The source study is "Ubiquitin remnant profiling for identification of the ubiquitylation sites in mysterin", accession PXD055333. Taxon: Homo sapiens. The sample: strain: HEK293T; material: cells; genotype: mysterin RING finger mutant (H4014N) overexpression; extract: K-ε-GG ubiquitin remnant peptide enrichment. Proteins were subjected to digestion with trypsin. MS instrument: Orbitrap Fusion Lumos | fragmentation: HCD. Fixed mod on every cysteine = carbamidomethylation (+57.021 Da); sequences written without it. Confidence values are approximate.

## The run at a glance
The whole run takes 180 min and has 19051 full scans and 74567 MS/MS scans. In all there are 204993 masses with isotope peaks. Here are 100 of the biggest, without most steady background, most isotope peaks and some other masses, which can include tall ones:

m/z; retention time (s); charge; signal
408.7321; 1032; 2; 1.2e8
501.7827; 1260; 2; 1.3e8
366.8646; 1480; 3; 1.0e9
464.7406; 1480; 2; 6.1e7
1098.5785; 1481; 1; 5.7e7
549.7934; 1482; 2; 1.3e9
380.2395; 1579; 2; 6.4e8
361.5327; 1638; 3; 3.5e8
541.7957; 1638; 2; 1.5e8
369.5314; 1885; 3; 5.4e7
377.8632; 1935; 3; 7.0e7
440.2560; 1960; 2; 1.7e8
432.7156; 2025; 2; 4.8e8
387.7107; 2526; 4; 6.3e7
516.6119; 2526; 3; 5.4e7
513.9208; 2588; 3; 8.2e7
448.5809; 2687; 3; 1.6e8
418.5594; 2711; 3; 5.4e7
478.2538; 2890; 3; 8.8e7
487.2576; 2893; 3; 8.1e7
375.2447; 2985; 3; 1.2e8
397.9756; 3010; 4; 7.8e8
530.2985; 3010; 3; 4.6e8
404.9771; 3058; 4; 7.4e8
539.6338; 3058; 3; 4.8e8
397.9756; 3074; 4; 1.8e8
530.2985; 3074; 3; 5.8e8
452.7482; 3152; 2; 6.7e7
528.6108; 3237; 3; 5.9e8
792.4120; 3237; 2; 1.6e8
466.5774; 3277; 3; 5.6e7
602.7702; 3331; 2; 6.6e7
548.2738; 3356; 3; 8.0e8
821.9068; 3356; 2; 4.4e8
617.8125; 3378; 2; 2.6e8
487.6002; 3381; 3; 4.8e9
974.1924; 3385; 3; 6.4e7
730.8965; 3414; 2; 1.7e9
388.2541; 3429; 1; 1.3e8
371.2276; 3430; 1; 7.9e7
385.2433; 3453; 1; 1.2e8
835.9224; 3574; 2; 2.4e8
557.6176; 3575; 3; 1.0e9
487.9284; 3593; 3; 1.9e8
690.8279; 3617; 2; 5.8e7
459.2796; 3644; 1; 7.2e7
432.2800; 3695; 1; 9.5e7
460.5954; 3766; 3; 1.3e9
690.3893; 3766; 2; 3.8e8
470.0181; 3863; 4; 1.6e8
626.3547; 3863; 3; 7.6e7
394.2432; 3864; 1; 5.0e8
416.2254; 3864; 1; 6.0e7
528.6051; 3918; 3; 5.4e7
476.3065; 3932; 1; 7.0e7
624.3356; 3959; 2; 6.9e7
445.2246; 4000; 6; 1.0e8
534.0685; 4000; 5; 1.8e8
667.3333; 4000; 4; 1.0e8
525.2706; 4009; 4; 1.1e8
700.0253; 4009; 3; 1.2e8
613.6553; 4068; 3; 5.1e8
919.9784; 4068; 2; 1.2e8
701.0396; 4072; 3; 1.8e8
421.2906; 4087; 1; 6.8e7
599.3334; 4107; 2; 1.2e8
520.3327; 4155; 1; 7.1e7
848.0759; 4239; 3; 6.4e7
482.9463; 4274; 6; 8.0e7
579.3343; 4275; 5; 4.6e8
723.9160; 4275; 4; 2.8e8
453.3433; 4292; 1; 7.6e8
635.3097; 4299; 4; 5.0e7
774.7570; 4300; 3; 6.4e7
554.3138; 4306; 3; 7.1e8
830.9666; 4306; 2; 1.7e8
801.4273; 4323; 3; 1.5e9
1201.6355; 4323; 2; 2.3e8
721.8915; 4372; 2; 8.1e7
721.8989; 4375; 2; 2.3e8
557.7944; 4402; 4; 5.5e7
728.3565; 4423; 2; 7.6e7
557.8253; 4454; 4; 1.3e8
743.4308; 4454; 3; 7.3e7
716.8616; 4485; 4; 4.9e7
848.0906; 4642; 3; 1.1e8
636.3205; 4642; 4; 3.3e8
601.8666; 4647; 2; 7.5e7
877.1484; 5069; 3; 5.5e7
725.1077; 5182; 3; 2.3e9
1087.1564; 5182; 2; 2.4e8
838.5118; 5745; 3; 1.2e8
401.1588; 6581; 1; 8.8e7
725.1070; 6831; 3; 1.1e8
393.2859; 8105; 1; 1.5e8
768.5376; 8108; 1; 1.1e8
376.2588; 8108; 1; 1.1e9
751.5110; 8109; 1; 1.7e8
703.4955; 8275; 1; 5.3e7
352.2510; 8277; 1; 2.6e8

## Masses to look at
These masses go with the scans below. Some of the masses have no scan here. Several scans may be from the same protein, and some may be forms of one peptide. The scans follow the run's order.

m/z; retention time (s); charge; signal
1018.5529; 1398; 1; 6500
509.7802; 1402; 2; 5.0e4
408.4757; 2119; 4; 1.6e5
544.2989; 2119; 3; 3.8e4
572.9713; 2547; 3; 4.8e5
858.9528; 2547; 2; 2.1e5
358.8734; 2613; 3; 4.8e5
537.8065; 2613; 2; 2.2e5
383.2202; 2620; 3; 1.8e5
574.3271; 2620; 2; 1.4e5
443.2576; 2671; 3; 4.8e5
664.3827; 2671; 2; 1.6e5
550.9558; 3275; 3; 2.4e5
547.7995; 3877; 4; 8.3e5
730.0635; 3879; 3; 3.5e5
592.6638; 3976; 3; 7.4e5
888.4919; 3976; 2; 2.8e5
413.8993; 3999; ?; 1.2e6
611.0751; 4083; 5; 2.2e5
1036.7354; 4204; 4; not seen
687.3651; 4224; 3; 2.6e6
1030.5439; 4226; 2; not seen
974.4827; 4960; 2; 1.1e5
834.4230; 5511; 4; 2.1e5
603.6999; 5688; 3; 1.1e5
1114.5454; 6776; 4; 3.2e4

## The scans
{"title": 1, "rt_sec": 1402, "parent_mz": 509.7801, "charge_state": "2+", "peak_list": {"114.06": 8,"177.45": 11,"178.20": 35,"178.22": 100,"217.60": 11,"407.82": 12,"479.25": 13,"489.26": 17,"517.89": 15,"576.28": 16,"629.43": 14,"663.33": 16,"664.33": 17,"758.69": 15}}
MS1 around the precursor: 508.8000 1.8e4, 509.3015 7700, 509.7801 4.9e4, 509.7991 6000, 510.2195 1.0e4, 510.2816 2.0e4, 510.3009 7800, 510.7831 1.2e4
Sequences that fit:
1. K[GG]ISSPTGSK, probability 90%
Fragment matches: 489.26 (y(5)), 663.33 (y(7))

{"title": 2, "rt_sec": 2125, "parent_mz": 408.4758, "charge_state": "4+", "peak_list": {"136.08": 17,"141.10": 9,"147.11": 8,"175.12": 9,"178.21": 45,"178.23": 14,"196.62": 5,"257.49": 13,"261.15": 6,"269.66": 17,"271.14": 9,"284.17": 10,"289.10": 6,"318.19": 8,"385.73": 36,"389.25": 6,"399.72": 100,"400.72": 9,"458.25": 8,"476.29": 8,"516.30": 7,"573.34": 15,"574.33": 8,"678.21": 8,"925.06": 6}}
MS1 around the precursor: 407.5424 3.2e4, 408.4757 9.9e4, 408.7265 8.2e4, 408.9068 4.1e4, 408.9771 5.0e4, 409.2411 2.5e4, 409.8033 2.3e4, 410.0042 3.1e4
Sequences that fit:
1. RRPQPYPYPSK[GG]K, probability 95%
Fragment matches: 147.11 (y(1)), 389.25 (y(2)), 476.29 (y(3)), 573.34 (y(4)), 269.66 (b(4)++), 318.19 (b(5)++), 399.72 (b(6)++), 261.15 (b(4)-NH3++), 136.08 (Imm-Y)

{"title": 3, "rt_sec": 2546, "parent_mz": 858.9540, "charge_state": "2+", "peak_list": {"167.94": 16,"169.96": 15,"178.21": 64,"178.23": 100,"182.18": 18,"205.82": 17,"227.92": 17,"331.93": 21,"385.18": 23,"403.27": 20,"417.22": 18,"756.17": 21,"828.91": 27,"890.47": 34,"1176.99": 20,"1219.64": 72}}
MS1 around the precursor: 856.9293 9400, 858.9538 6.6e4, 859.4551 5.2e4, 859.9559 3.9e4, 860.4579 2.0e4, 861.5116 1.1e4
Sequences that fit:
1. AAQNISK[GG]TIATSQNR, probability 90%
Fragment matches: 417.22 (y(3)), 890.47 (y(8)), 1219.64 (y(10)), 385.18 (b(4))

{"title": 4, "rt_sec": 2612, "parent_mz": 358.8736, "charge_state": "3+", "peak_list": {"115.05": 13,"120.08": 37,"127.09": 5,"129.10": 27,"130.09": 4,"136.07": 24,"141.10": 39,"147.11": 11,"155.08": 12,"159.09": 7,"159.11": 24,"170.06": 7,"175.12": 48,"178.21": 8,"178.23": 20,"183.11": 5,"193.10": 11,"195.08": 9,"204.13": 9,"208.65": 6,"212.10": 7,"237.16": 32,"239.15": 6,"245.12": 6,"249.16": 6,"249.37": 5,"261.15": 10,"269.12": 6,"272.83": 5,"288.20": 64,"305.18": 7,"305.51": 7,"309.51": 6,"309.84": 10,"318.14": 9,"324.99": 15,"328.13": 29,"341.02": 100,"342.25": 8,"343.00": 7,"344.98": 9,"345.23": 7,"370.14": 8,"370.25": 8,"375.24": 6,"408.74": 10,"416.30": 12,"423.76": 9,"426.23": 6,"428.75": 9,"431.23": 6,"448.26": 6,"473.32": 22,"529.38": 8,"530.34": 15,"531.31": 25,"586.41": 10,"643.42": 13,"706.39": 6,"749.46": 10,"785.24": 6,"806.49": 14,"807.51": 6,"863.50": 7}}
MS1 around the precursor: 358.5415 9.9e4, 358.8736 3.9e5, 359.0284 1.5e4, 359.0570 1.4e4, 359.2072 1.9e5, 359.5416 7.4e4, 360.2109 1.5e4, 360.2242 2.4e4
Sequences that fit:
1. NPGYIK[GG]LR, probability 99%
Fragment matches: 175.12 (y(1)), 288.20 (y(2)), 530.34 (y(3)), 643.42 (y(4)), 806.49 (y(5)), 863.50 (y(6)), 212.10 (b(2)), 269.12 (b(3)), 195.08 (b(2)-NH3), 318.14 (int. PGY), 431.23 (int. PGYI), 136.07 (Imm-Y)

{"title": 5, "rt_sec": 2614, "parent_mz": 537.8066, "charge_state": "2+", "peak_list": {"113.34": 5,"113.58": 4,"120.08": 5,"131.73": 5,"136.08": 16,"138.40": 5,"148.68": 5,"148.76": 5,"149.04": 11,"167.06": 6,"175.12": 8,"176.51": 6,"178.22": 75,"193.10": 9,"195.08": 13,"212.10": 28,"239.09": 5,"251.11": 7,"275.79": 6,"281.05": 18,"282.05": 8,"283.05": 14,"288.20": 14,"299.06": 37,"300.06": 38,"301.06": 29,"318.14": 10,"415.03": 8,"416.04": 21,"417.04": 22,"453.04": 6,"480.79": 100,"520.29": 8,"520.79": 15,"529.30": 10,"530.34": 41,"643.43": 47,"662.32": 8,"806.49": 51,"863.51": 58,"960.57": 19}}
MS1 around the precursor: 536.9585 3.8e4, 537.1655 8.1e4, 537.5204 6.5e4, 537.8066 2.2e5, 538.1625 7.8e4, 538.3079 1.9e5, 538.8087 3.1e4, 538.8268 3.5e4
The same neutral mass as scan 4, in a different charge state and at about the same time. Recurring here: that scan's b(2), y(1), y(2), y(3), y(4), y(5) and y(6).
Sequences that fit:
1. NPGYIK[GG]LR, probability 99%
Fragment matches: 175.12 (y(1)), 288.20 (y(2)), 530.34 (y(3)), 643.43 (y(4)), 806.49 (y(5)), 863.51 (y(6)), 480.79 (y(7)++), 212.10 (b(2)), 195.08 (b(2)-NH3), 251.11 (b(3)-H2O), 318.14 (int. PGY), 136.08 (Imm-Y)

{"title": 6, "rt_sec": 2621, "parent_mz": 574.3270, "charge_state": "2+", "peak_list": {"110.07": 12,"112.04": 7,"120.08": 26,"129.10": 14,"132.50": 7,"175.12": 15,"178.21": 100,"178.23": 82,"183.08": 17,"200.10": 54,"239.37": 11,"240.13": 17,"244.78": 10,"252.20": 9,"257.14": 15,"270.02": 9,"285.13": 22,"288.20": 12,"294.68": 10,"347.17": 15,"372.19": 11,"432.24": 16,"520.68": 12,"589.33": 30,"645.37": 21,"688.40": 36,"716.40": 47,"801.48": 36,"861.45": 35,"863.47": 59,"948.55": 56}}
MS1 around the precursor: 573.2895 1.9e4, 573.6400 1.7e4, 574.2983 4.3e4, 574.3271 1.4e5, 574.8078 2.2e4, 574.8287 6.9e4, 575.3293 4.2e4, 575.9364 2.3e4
Sequences that fit:
1. AQFLVEK[GG]AK, probability 95%
Fragment matches: 589.33 (y(4)), 688.40 (y(5)), 801.48 (y(6)), 948.55 (y(7)), 200.10 (b(2)), 347.17 (b(3)), 129.10 (y(1)-H2O), 183.08 (b(2)-NH3), 120.08 (Imm-F)

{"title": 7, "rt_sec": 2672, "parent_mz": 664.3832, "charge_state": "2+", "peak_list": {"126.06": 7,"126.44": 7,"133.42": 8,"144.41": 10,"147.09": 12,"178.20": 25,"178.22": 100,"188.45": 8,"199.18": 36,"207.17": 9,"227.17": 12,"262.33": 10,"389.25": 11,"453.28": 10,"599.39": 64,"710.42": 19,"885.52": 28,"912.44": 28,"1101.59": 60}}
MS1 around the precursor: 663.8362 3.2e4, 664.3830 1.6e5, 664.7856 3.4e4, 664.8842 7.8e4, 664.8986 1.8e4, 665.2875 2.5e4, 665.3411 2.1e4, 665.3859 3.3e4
Sequences that fit:
1. LLSESAQPLK[GG]K, probability 85%
Fragment matches: 389.25 (y(2)), 599.39 (y(4)), 885.52 (y(7)), 1101.59 (y(9)), 227.17 (b(2)), 710.42 (y(5)-NH3), 199.18 (a(2))

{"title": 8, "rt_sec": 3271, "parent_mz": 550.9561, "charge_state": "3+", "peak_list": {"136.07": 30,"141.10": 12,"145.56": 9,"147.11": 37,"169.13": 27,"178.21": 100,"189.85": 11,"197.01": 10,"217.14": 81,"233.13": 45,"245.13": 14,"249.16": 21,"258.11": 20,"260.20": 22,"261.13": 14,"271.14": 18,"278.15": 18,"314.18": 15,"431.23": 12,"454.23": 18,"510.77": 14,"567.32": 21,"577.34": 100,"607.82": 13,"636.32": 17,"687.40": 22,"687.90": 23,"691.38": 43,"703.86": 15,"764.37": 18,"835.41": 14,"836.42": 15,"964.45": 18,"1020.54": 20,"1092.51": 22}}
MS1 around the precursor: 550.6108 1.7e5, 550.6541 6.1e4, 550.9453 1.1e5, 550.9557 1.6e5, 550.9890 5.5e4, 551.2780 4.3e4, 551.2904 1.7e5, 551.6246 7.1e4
Sequences that fit:
1. M[Oxidation]LGEALSK[GG]NPGYIK, probability 99%
Fragment matches: 147.11 (y(1)), 260.20 (y(2)), 577.34 (y(5)), 691.38 (y(6)), 1020.54 (y(8)), 510.77 (y(8)++), 567.32 (y(9)++), 261.13 (b(2)), 454.23 (b(5)-CH4SO), 233.13 (a(2)), 258.11 (int. GEA), 431.23 (int. PGYI), 136.07 (Imm-Y)

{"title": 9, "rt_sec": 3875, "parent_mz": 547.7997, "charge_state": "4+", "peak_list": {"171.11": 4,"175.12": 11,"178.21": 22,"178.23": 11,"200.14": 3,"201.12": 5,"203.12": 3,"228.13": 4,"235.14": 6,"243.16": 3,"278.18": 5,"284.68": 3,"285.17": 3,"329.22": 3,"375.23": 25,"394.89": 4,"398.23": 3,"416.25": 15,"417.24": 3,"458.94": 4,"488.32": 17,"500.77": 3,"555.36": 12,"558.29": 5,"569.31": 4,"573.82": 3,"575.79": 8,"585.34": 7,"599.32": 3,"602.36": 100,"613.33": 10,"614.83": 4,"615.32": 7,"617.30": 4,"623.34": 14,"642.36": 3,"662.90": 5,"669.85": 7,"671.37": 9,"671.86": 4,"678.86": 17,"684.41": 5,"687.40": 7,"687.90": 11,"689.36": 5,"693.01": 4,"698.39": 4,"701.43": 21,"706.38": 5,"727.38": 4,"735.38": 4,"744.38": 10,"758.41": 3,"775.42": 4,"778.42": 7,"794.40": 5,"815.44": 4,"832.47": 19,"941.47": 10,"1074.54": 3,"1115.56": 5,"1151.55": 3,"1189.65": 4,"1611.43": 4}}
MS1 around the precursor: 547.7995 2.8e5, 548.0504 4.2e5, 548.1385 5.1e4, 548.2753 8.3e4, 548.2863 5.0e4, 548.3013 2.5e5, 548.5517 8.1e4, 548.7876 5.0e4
Sequences that fit:
1. KISSPTGSK[GG]DLQMVNISLR, probability 99%
Fragment matches: 175.12 (y(1)), 375.23 (y(3)), 488.32 (y(4)), 602.36 (y(5)), 701.43 (y(6)), 832.47 (y(7)), 329.22 (b(3)), 416.25 (b(4)), 671.37 (b(7)), 758.41 (b(8)), 500.77 (b(9)++), 1115.56 (b(10)), 558.29 (b(10)++), 614.83 (b(11)++), 678.86 (b(12)++), 744.38 (b(13)++), 585.34 (y(5)-NH3), 684.41 (y(6)-NH3), 815.44 (y(7)-NH3), 669.85 (b(12)-H2O++), 735.38 (b(13)-H2O++), 200.14 (int. NI-CO), 201.12 (int. IS), 228.13 (int. NI), 599.32 (int. K[GG]DLQ)

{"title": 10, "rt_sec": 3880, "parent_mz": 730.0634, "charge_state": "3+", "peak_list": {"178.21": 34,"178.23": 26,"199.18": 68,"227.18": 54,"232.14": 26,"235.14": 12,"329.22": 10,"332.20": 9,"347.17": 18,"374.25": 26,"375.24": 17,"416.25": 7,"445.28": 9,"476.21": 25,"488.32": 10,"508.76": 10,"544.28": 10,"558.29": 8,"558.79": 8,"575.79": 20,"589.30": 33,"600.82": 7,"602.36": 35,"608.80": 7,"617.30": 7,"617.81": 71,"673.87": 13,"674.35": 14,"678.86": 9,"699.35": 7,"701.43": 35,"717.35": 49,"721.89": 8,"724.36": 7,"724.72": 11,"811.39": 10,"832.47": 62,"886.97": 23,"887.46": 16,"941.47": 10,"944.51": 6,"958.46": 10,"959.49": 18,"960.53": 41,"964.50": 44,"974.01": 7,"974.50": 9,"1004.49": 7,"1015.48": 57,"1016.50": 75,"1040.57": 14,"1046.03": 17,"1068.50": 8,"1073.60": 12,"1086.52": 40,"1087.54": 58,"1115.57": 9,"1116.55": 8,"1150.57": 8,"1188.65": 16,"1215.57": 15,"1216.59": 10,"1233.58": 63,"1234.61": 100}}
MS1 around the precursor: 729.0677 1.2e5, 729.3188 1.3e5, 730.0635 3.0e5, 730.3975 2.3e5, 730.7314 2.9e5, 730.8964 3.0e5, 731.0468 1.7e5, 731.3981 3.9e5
The same neutral mass as scan 9, at another charge and at about the same time. The peaks in common include that scan's b(10), b(10)++, b(12)++, y(3), y(4), y(5), y(6) and y(7).
Sequences that fit:
1. KISSPTGSK[GG]DLQMVNISLR, probability 99%
Fragment matches: 375.24 (y(3)), 488.32 (y(4)), 602.36 (y(5)), 701.43 (y(6)), 832.47 (y(7)), 960.53 (y(8)), 1073.60 (y(9)), 1188.65 (y(10)), 886.97 (y(15)++), 974.01 (y(17)++), 329.22 (b(3)), 416.25 (b(4)), 1115.57 (b(10)), 558.29 (b(10)++), 678.86 (b(12)++), 974.50 (y(17)++ isotope)

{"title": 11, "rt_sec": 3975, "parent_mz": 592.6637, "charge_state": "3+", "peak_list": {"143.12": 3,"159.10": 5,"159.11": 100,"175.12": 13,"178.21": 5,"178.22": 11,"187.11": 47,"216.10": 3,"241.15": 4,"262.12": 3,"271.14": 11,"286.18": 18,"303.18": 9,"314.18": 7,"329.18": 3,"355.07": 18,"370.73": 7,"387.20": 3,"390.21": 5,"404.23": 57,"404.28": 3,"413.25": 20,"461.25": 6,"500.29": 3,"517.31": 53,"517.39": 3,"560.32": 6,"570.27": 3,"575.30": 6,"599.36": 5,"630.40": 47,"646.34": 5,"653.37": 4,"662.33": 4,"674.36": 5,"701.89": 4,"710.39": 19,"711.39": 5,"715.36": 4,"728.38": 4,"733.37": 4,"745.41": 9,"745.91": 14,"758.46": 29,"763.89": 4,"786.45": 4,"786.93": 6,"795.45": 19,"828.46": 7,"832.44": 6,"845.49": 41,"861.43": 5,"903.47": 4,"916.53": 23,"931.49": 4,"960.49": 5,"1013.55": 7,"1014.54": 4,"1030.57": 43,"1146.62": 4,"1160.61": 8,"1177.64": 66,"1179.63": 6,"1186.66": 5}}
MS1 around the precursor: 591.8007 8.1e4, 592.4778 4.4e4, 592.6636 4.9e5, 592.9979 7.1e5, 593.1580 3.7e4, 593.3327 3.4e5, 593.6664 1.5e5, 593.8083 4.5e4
Sequences that fit:
1. SVVAK[GG]FNASQLITQR, probability 99%
Fragment matches: 175.12 (y(1)), 303.18 (y(2)), 404.23 (y(3)), 517.31 (y(4)), 630.40 (y(5)), 758.46 (y(6)), 845.49 (y(7)), 916.53 (y(8)), 1030.57 (y(9)), 1177.64 (y(10)), 710.39 (y(11)++), 745.91 (y(12)++), 795.45 (y(13)++), 187.11 (b(2)), 286.18 (b(3)), 599.36 (b(5)), 387.20 (y(3)-NH3), 370.73 (y(6)-H2O++), 828.46 (y(7)-NH3), 1160.61 (y(10)-NH3), 701.89 (y(11)-NH3++), 786.93 (y(13)-NH3++), 159.11 (a(2)), 216.10 (int. SQ), 262.12 (int. FN), 314.18 (int. AK[GG]), 329.18 (int. SQL), 413.25 (int. VAK[GG]), 461.25 (int. AK[GG]F), 560.32 (int. VAK[GG]F), 575.30 (int. AK[GG]FN)

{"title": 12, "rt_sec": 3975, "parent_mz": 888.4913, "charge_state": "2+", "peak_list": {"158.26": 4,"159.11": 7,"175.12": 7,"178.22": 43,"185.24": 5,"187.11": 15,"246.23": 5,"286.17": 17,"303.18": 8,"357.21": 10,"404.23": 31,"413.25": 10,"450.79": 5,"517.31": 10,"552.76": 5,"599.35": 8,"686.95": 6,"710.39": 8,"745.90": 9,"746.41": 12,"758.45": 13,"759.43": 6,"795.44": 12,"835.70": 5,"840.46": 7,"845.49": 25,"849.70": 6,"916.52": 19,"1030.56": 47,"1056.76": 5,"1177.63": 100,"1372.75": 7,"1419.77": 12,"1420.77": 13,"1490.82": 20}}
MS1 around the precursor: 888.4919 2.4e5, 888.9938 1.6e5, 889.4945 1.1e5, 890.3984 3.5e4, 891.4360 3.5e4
The same neutral mass as scan 11, in a different charge state and at about the same time. Recurring here: that scan's y(6), y(7), y(8), y(9), y(10), y(11)++, y(12)++ and y(13)++.
Sequences that fit:
1. SVVAK[GG]FNASQLITQR, probability 99%
Fragment matches: 175.12 (y(1)), 303.18 (y(2)), 404.23 (y(3)), 517.31 (y(4)), 758.45 (y(6)), 845.49 (y(7)), 916.52 (y(8)), 1030.56 (y(9)), 1177.63 (y(10)), 1419.77 (y(11)), 710.39 (y(11)++), 1490.82 (y(12)), 745.90 (y(12)++), 795.44 (y(13)++), 187.11 (b(2)), 286.17 (b(3)), 357.21 (b(4)), 599.35 (b(5)), 746.41 (b(6)), 1372.75 (b(12)), 159.11 (a(2)), 1420.77 (y(11) isotope)

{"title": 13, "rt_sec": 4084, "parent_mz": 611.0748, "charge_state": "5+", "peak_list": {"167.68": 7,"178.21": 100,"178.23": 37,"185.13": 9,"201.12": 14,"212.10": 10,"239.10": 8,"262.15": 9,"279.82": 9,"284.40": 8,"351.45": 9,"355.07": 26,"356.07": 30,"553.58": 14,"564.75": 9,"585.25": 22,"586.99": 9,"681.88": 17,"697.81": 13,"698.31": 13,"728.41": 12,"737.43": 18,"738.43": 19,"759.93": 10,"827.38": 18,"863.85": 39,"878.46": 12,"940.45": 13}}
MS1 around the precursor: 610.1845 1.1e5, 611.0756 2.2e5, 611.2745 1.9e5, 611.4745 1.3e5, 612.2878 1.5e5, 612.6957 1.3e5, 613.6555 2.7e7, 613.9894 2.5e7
Sequences that fit:
1. RGHDDLGDHYLDCGDLSNALK[GG]CYSR, probability 90%
Fragment matches: 262.15 (y(2)), 585.25 (y(4)), 827.38 (y(5)), 697.81 (b(12)++), 863.85 (b(15)++), 698.31 (b(12)++ isotope)

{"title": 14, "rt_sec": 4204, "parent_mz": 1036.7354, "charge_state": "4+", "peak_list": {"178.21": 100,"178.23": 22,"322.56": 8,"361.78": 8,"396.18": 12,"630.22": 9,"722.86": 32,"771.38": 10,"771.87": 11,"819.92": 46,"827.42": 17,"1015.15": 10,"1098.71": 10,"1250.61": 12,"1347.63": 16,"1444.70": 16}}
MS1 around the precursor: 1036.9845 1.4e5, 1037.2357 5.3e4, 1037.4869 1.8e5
Sequences that fit:
1. AAEAAASAYYNPGNPHNVYMPTSQPPPPPYYPPEDK[GG]K, probability 55%
Fragment matches: 827.42 (y(6)), 1250.61 (y(9)), 1347.63 (y(10)), 1444.70 (y(11)), 722.86 (y(11)++), 771.38 (y(12)++), 819.92 (y(13)++), 396.18 (b(5)-H2O)

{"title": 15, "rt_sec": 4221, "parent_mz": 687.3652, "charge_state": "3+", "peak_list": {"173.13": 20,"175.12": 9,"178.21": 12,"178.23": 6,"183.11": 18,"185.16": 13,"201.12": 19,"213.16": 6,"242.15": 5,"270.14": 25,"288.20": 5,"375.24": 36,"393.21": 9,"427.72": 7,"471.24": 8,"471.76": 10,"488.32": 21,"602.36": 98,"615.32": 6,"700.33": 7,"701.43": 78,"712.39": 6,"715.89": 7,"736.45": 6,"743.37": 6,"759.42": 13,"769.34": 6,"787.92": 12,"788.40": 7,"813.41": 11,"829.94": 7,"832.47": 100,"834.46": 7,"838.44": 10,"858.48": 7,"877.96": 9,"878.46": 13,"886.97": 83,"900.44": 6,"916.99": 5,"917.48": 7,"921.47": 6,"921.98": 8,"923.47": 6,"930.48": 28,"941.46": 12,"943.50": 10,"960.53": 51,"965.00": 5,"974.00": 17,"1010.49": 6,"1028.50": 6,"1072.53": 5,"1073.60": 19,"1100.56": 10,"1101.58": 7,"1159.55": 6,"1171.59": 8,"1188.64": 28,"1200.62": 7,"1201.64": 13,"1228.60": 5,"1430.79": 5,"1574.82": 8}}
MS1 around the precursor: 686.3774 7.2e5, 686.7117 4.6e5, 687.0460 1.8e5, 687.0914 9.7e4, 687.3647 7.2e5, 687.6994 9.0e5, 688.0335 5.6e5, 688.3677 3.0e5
Relative to scan 10, the neutral mass is about 128.09 Da lighter. Recurring here: that scan's y(5), y(6), y(7), y(8), y(9), y(10), y(15)++ and y(17)++. Shifted by that mass: that scan's b(3) to 201.12 (b(2) here).
Sequences that fit:
1. ISSPTGSK[GG]DLQMVNISLR, probability 99%
Fragment matches: 175.12 (y(1)), 288.20 (y(2)), 375.24 (y(3)), 488.32 (y(4)), 602.36 (y(5)), 701.43 (y(6)), 832.47 (y(7)), 960.53 (y(8)), 1073.60 (y(9)), 1188.64 (y(10)), 1430.79 (y(11)), 715.89 (y(11)++), 759.42 (y(12)++), 1574.82 (y(13)), 787.92 (y(13)++), 838.44 (y(14)++), 886.97 (y(15)++), 930.48 (y(16)++), 974.00 (y(17)++), 201.12 (b(2)), 1100.56 (b(10)), 1228.60 (b(11)), 471.76 (y(8)-H2O++), 877.96 (y(15)-H2O++), 878.46 (y(15)-NH3++), 921.47 (y(16)-H2O++), 921.98 (y(16)-NH3++), 965.00 (y(17)-H2O++), 183.11 (b(2)-H2O), 270.14 (b(3)-H2O), 427.72 (b(8)-H2O++), 173.13 (a(2)), 1200.62 (a(11)), 242.15 (int. LQ), 700.33 (int. PTGSK[GG]D)

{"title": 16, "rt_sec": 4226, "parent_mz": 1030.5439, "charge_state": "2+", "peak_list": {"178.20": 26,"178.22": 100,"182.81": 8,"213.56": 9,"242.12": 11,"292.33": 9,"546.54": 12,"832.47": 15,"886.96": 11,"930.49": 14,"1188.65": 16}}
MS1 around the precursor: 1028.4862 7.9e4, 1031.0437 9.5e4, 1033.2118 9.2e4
Same neutral mass as scan 15, at another charge and at about the same time. Shared peaks include scan 15's y(7), y(10), y(15)++ and y(16)++.
Sequences that fit:
1. ISSPTGSK[GG]DLQMVNISLR, probability 60%
Fragment matches: 832.47 (y(7)), 1188.65 (y(10)), 886.96 (y(15)++), 930.49 (y(16)++)

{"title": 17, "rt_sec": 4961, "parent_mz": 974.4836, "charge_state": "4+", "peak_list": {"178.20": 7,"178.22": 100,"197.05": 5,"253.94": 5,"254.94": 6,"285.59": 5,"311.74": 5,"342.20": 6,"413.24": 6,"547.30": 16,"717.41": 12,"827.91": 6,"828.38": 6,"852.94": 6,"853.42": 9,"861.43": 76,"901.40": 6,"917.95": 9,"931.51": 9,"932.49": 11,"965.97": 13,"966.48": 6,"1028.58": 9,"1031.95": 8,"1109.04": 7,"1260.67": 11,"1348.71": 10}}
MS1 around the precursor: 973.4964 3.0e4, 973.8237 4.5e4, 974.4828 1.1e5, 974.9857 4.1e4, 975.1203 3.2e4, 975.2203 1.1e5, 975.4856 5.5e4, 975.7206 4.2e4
Sequences that fit: not identified

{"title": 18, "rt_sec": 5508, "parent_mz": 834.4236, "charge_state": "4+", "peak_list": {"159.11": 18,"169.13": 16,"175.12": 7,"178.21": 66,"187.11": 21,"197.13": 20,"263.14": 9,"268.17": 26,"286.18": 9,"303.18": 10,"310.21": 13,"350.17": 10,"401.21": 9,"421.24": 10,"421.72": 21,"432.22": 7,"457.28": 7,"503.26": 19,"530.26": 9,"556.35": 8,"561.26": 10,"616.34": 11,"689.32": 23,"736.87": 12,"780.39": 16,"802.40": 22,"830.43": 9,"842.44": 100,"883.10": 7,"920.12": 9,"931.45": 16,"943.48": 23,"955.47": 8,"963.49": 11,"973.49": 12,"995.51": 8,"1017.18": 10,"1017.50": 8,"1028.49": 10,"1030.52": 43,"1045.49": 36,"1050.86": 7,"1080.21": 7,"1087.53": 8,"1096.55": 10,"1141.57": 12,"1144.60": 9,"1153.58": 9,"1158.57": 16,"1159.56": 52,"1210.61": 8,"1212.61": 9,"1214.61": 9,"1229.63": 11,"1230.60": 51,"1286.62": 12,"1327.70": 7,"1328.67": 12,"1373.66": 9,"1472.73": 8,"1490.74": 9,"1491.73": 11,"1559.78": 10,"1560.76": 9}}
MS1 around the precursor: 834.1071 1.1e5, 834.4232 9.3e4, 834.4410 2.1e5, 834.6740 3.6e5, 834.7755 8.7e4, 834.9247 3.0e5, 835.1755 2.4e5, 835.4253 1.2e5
Sequences that fit:
1. VSVYLQNWSHVLSYVSK[GG]AESTPEIAEQR, probability 99%
Fragment matches: 175.12 (y(1)), 303.18 (y(2)), 432.22 (y(3)), 503.26 (y(4)), 616.34 (y(5)), 842.44 (y(7)), 421.72 (y(7)++), 943.48 (y(8)), 1030.52 (y(9)), 1159.56 (y(10)), 1230.60 (y(11)), 1472.73 (y(12)), 736.87 (y(12)++), 1559.78 (y(13)), 780.39 (y(13)++), 1017.18 (y(25)+++), 187.11 (b(2)), 286.18 (b(3)), 1214.61 (b(10)), 1141.57 (y(10)-H2O), 268.17 (b(3)-H2O), 973.49 (b(8)-NH3), 830.43 (b(14)-NH3++), 159.11 (a(2)), 263.14 (int. VY), 350.17 (int. SVY), 401.21 (int. SK[GG]A), 530.26 (int. SK[GG]AE)

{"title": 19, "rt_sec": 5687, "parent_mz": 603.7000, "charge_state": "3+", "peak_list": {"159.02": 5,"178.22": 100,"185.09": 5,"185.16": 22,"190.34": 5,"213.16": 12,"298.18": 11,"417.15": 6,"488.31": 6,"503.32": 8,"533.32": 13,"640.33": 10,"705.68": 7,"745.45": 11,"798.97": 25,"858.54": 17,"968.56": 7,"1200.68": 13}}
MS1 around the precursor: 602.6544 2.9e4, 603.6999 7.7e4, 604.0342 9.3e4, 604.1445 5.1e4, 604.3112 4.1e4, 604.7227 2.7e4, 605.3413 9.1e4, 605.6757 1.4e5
Sequences that fit:
1. VLPSIVNEVLK[GG]SVVAK, probability 90%
Fragment matches: 503.32 (y(5)), 745.45 (y(6)), 858.54 (y(7)), 1200.68 (y(10)), 798.97 (y(14)++), 213.16 (b(2)), 185.16 (a(2)), 298.18 (int. LPS), 640.33 (int. PSIVNE)

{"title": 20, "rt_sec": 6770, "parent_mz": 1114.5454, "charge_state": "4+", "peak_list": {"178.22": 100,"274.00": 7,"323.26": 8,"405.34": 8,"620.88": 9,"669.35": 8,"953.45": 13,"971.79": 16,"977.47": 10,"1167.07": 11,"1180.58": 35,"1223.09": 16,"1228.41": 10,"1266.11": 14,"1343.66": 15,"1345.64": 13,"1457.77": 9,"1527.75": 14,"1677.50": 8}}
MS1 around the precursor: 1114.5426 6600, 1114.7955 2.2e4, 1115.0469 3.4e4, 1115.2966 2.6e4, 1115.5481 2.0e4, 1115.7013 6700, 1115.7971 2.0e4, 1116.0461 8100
Sequences that fit:
1. QAAK[GG]CLLLASFDHCDFPELLSPSNVAIYGGLCALATFDR, probability 60%
Fragment matches: 953.45 (y(8)), 1180.58 (y(11)), 1343.66 (y(12)), 1527.75 (y(14)), 1266.11 (b(21)++)

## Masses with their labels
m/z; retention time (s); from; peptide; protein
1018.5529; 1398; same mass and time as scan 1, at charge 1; K[GG]ISSPTGSK; PHB2
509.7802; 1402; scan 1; K[GG]ISSPTGSK; PHB2
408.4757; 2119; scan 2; RRPQPYPYPSK[GG]K; TMX1
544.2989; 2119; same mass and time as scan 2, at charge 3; RRPQPYPYPSK[GG]K; TMX1
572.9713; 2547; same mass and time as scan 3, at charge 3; AAQNISK[GG]TIATSQNR; PHB2
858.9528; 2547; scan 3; AAQNISK[GG]TIATSQNR; PHB2
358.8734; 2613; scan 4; NPGYIK[GG]LR; PHB2
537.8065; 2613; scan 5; NPGYIK[GG]LR; PHB2
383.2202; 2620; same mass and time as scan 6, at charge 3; AQFLVEK[GG]AK; PHB2
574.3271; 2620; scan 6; AQFLVEK[GG]AK; PHB2
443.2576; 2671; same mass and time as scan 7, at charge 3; LLSESAQPLK[GG]K; TMX1
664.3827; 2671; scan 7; LLSESAQPLK[GG]K; TMX1
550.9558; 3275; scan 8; M[Oxidation]LGEALSK[GG]NPGYIK; PHB2
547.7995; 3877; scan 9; KISSPTGSK[GG]DLQMVNISLR; PHB2
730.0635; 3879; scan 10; KISSPTGSK[GG]DLQMVNISLR; PHB2
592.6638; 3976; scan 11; SVVAK[GG]FNASQLITQR; PHB2
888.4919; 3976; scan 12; SVVAK[GG]FNASQLITQR; PHB2
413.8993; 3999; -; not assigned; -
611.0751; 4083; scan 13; RGHDDLGDHYLDCGDLSNALK[GG]CYSR; GPS1
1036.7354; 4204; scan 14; AAEAAASAYYNPGNPHNVYMPTSQPPPPPYYPPEDK[GG]K (uncertain); WBP2, if the peptide is right
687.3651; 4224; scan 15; ISSPTGSK[GG]DLQMVNISLR; PHB2
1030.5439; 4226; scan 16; ISSPTGSK[GG]DLQMVNISLR (uncertain); PHB2, if the peptide is right
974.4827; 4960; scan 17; not assigned; -
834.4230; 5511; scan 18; VSVYLQNWSHVLSYVSK[GG]AESTPEIAEQR; GPS1
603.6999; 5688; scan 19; VLPSIVNEVLK[GG]SVVAK; PHB2
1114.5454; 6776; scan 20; QAAK[GG]CLLLASFDHCDFPELLSPSNVAIYGGLCALATFDR (uncertain); GPS1, if the peptide is right

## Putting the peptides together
- Scans 1, 3, 4, 5, 6, 8, 9, 10, 11, 12, 15 and 19: 9 peptides of Prohibitin-2 (PHB2, Q99623). These scans cover residues 89-107, 132-157, 210-218, 237-252 and 256-270 of its 299 residues. Scan 16 may belong here too.
- Scans 2 and 7: 2 peptides of Thioredoxin-related transmembrane protein 1 (TMX1, Q9H3N1). These scans cover residues 212-234 of its 280 residues.
- Scans 13 and 18: 2 peptides of COP9 signalosome complex subunit 1 (GPS1, Q13098). These scans cover residues 163-187 and 208-235 of its 491 residues. Scan 20 may belong here too.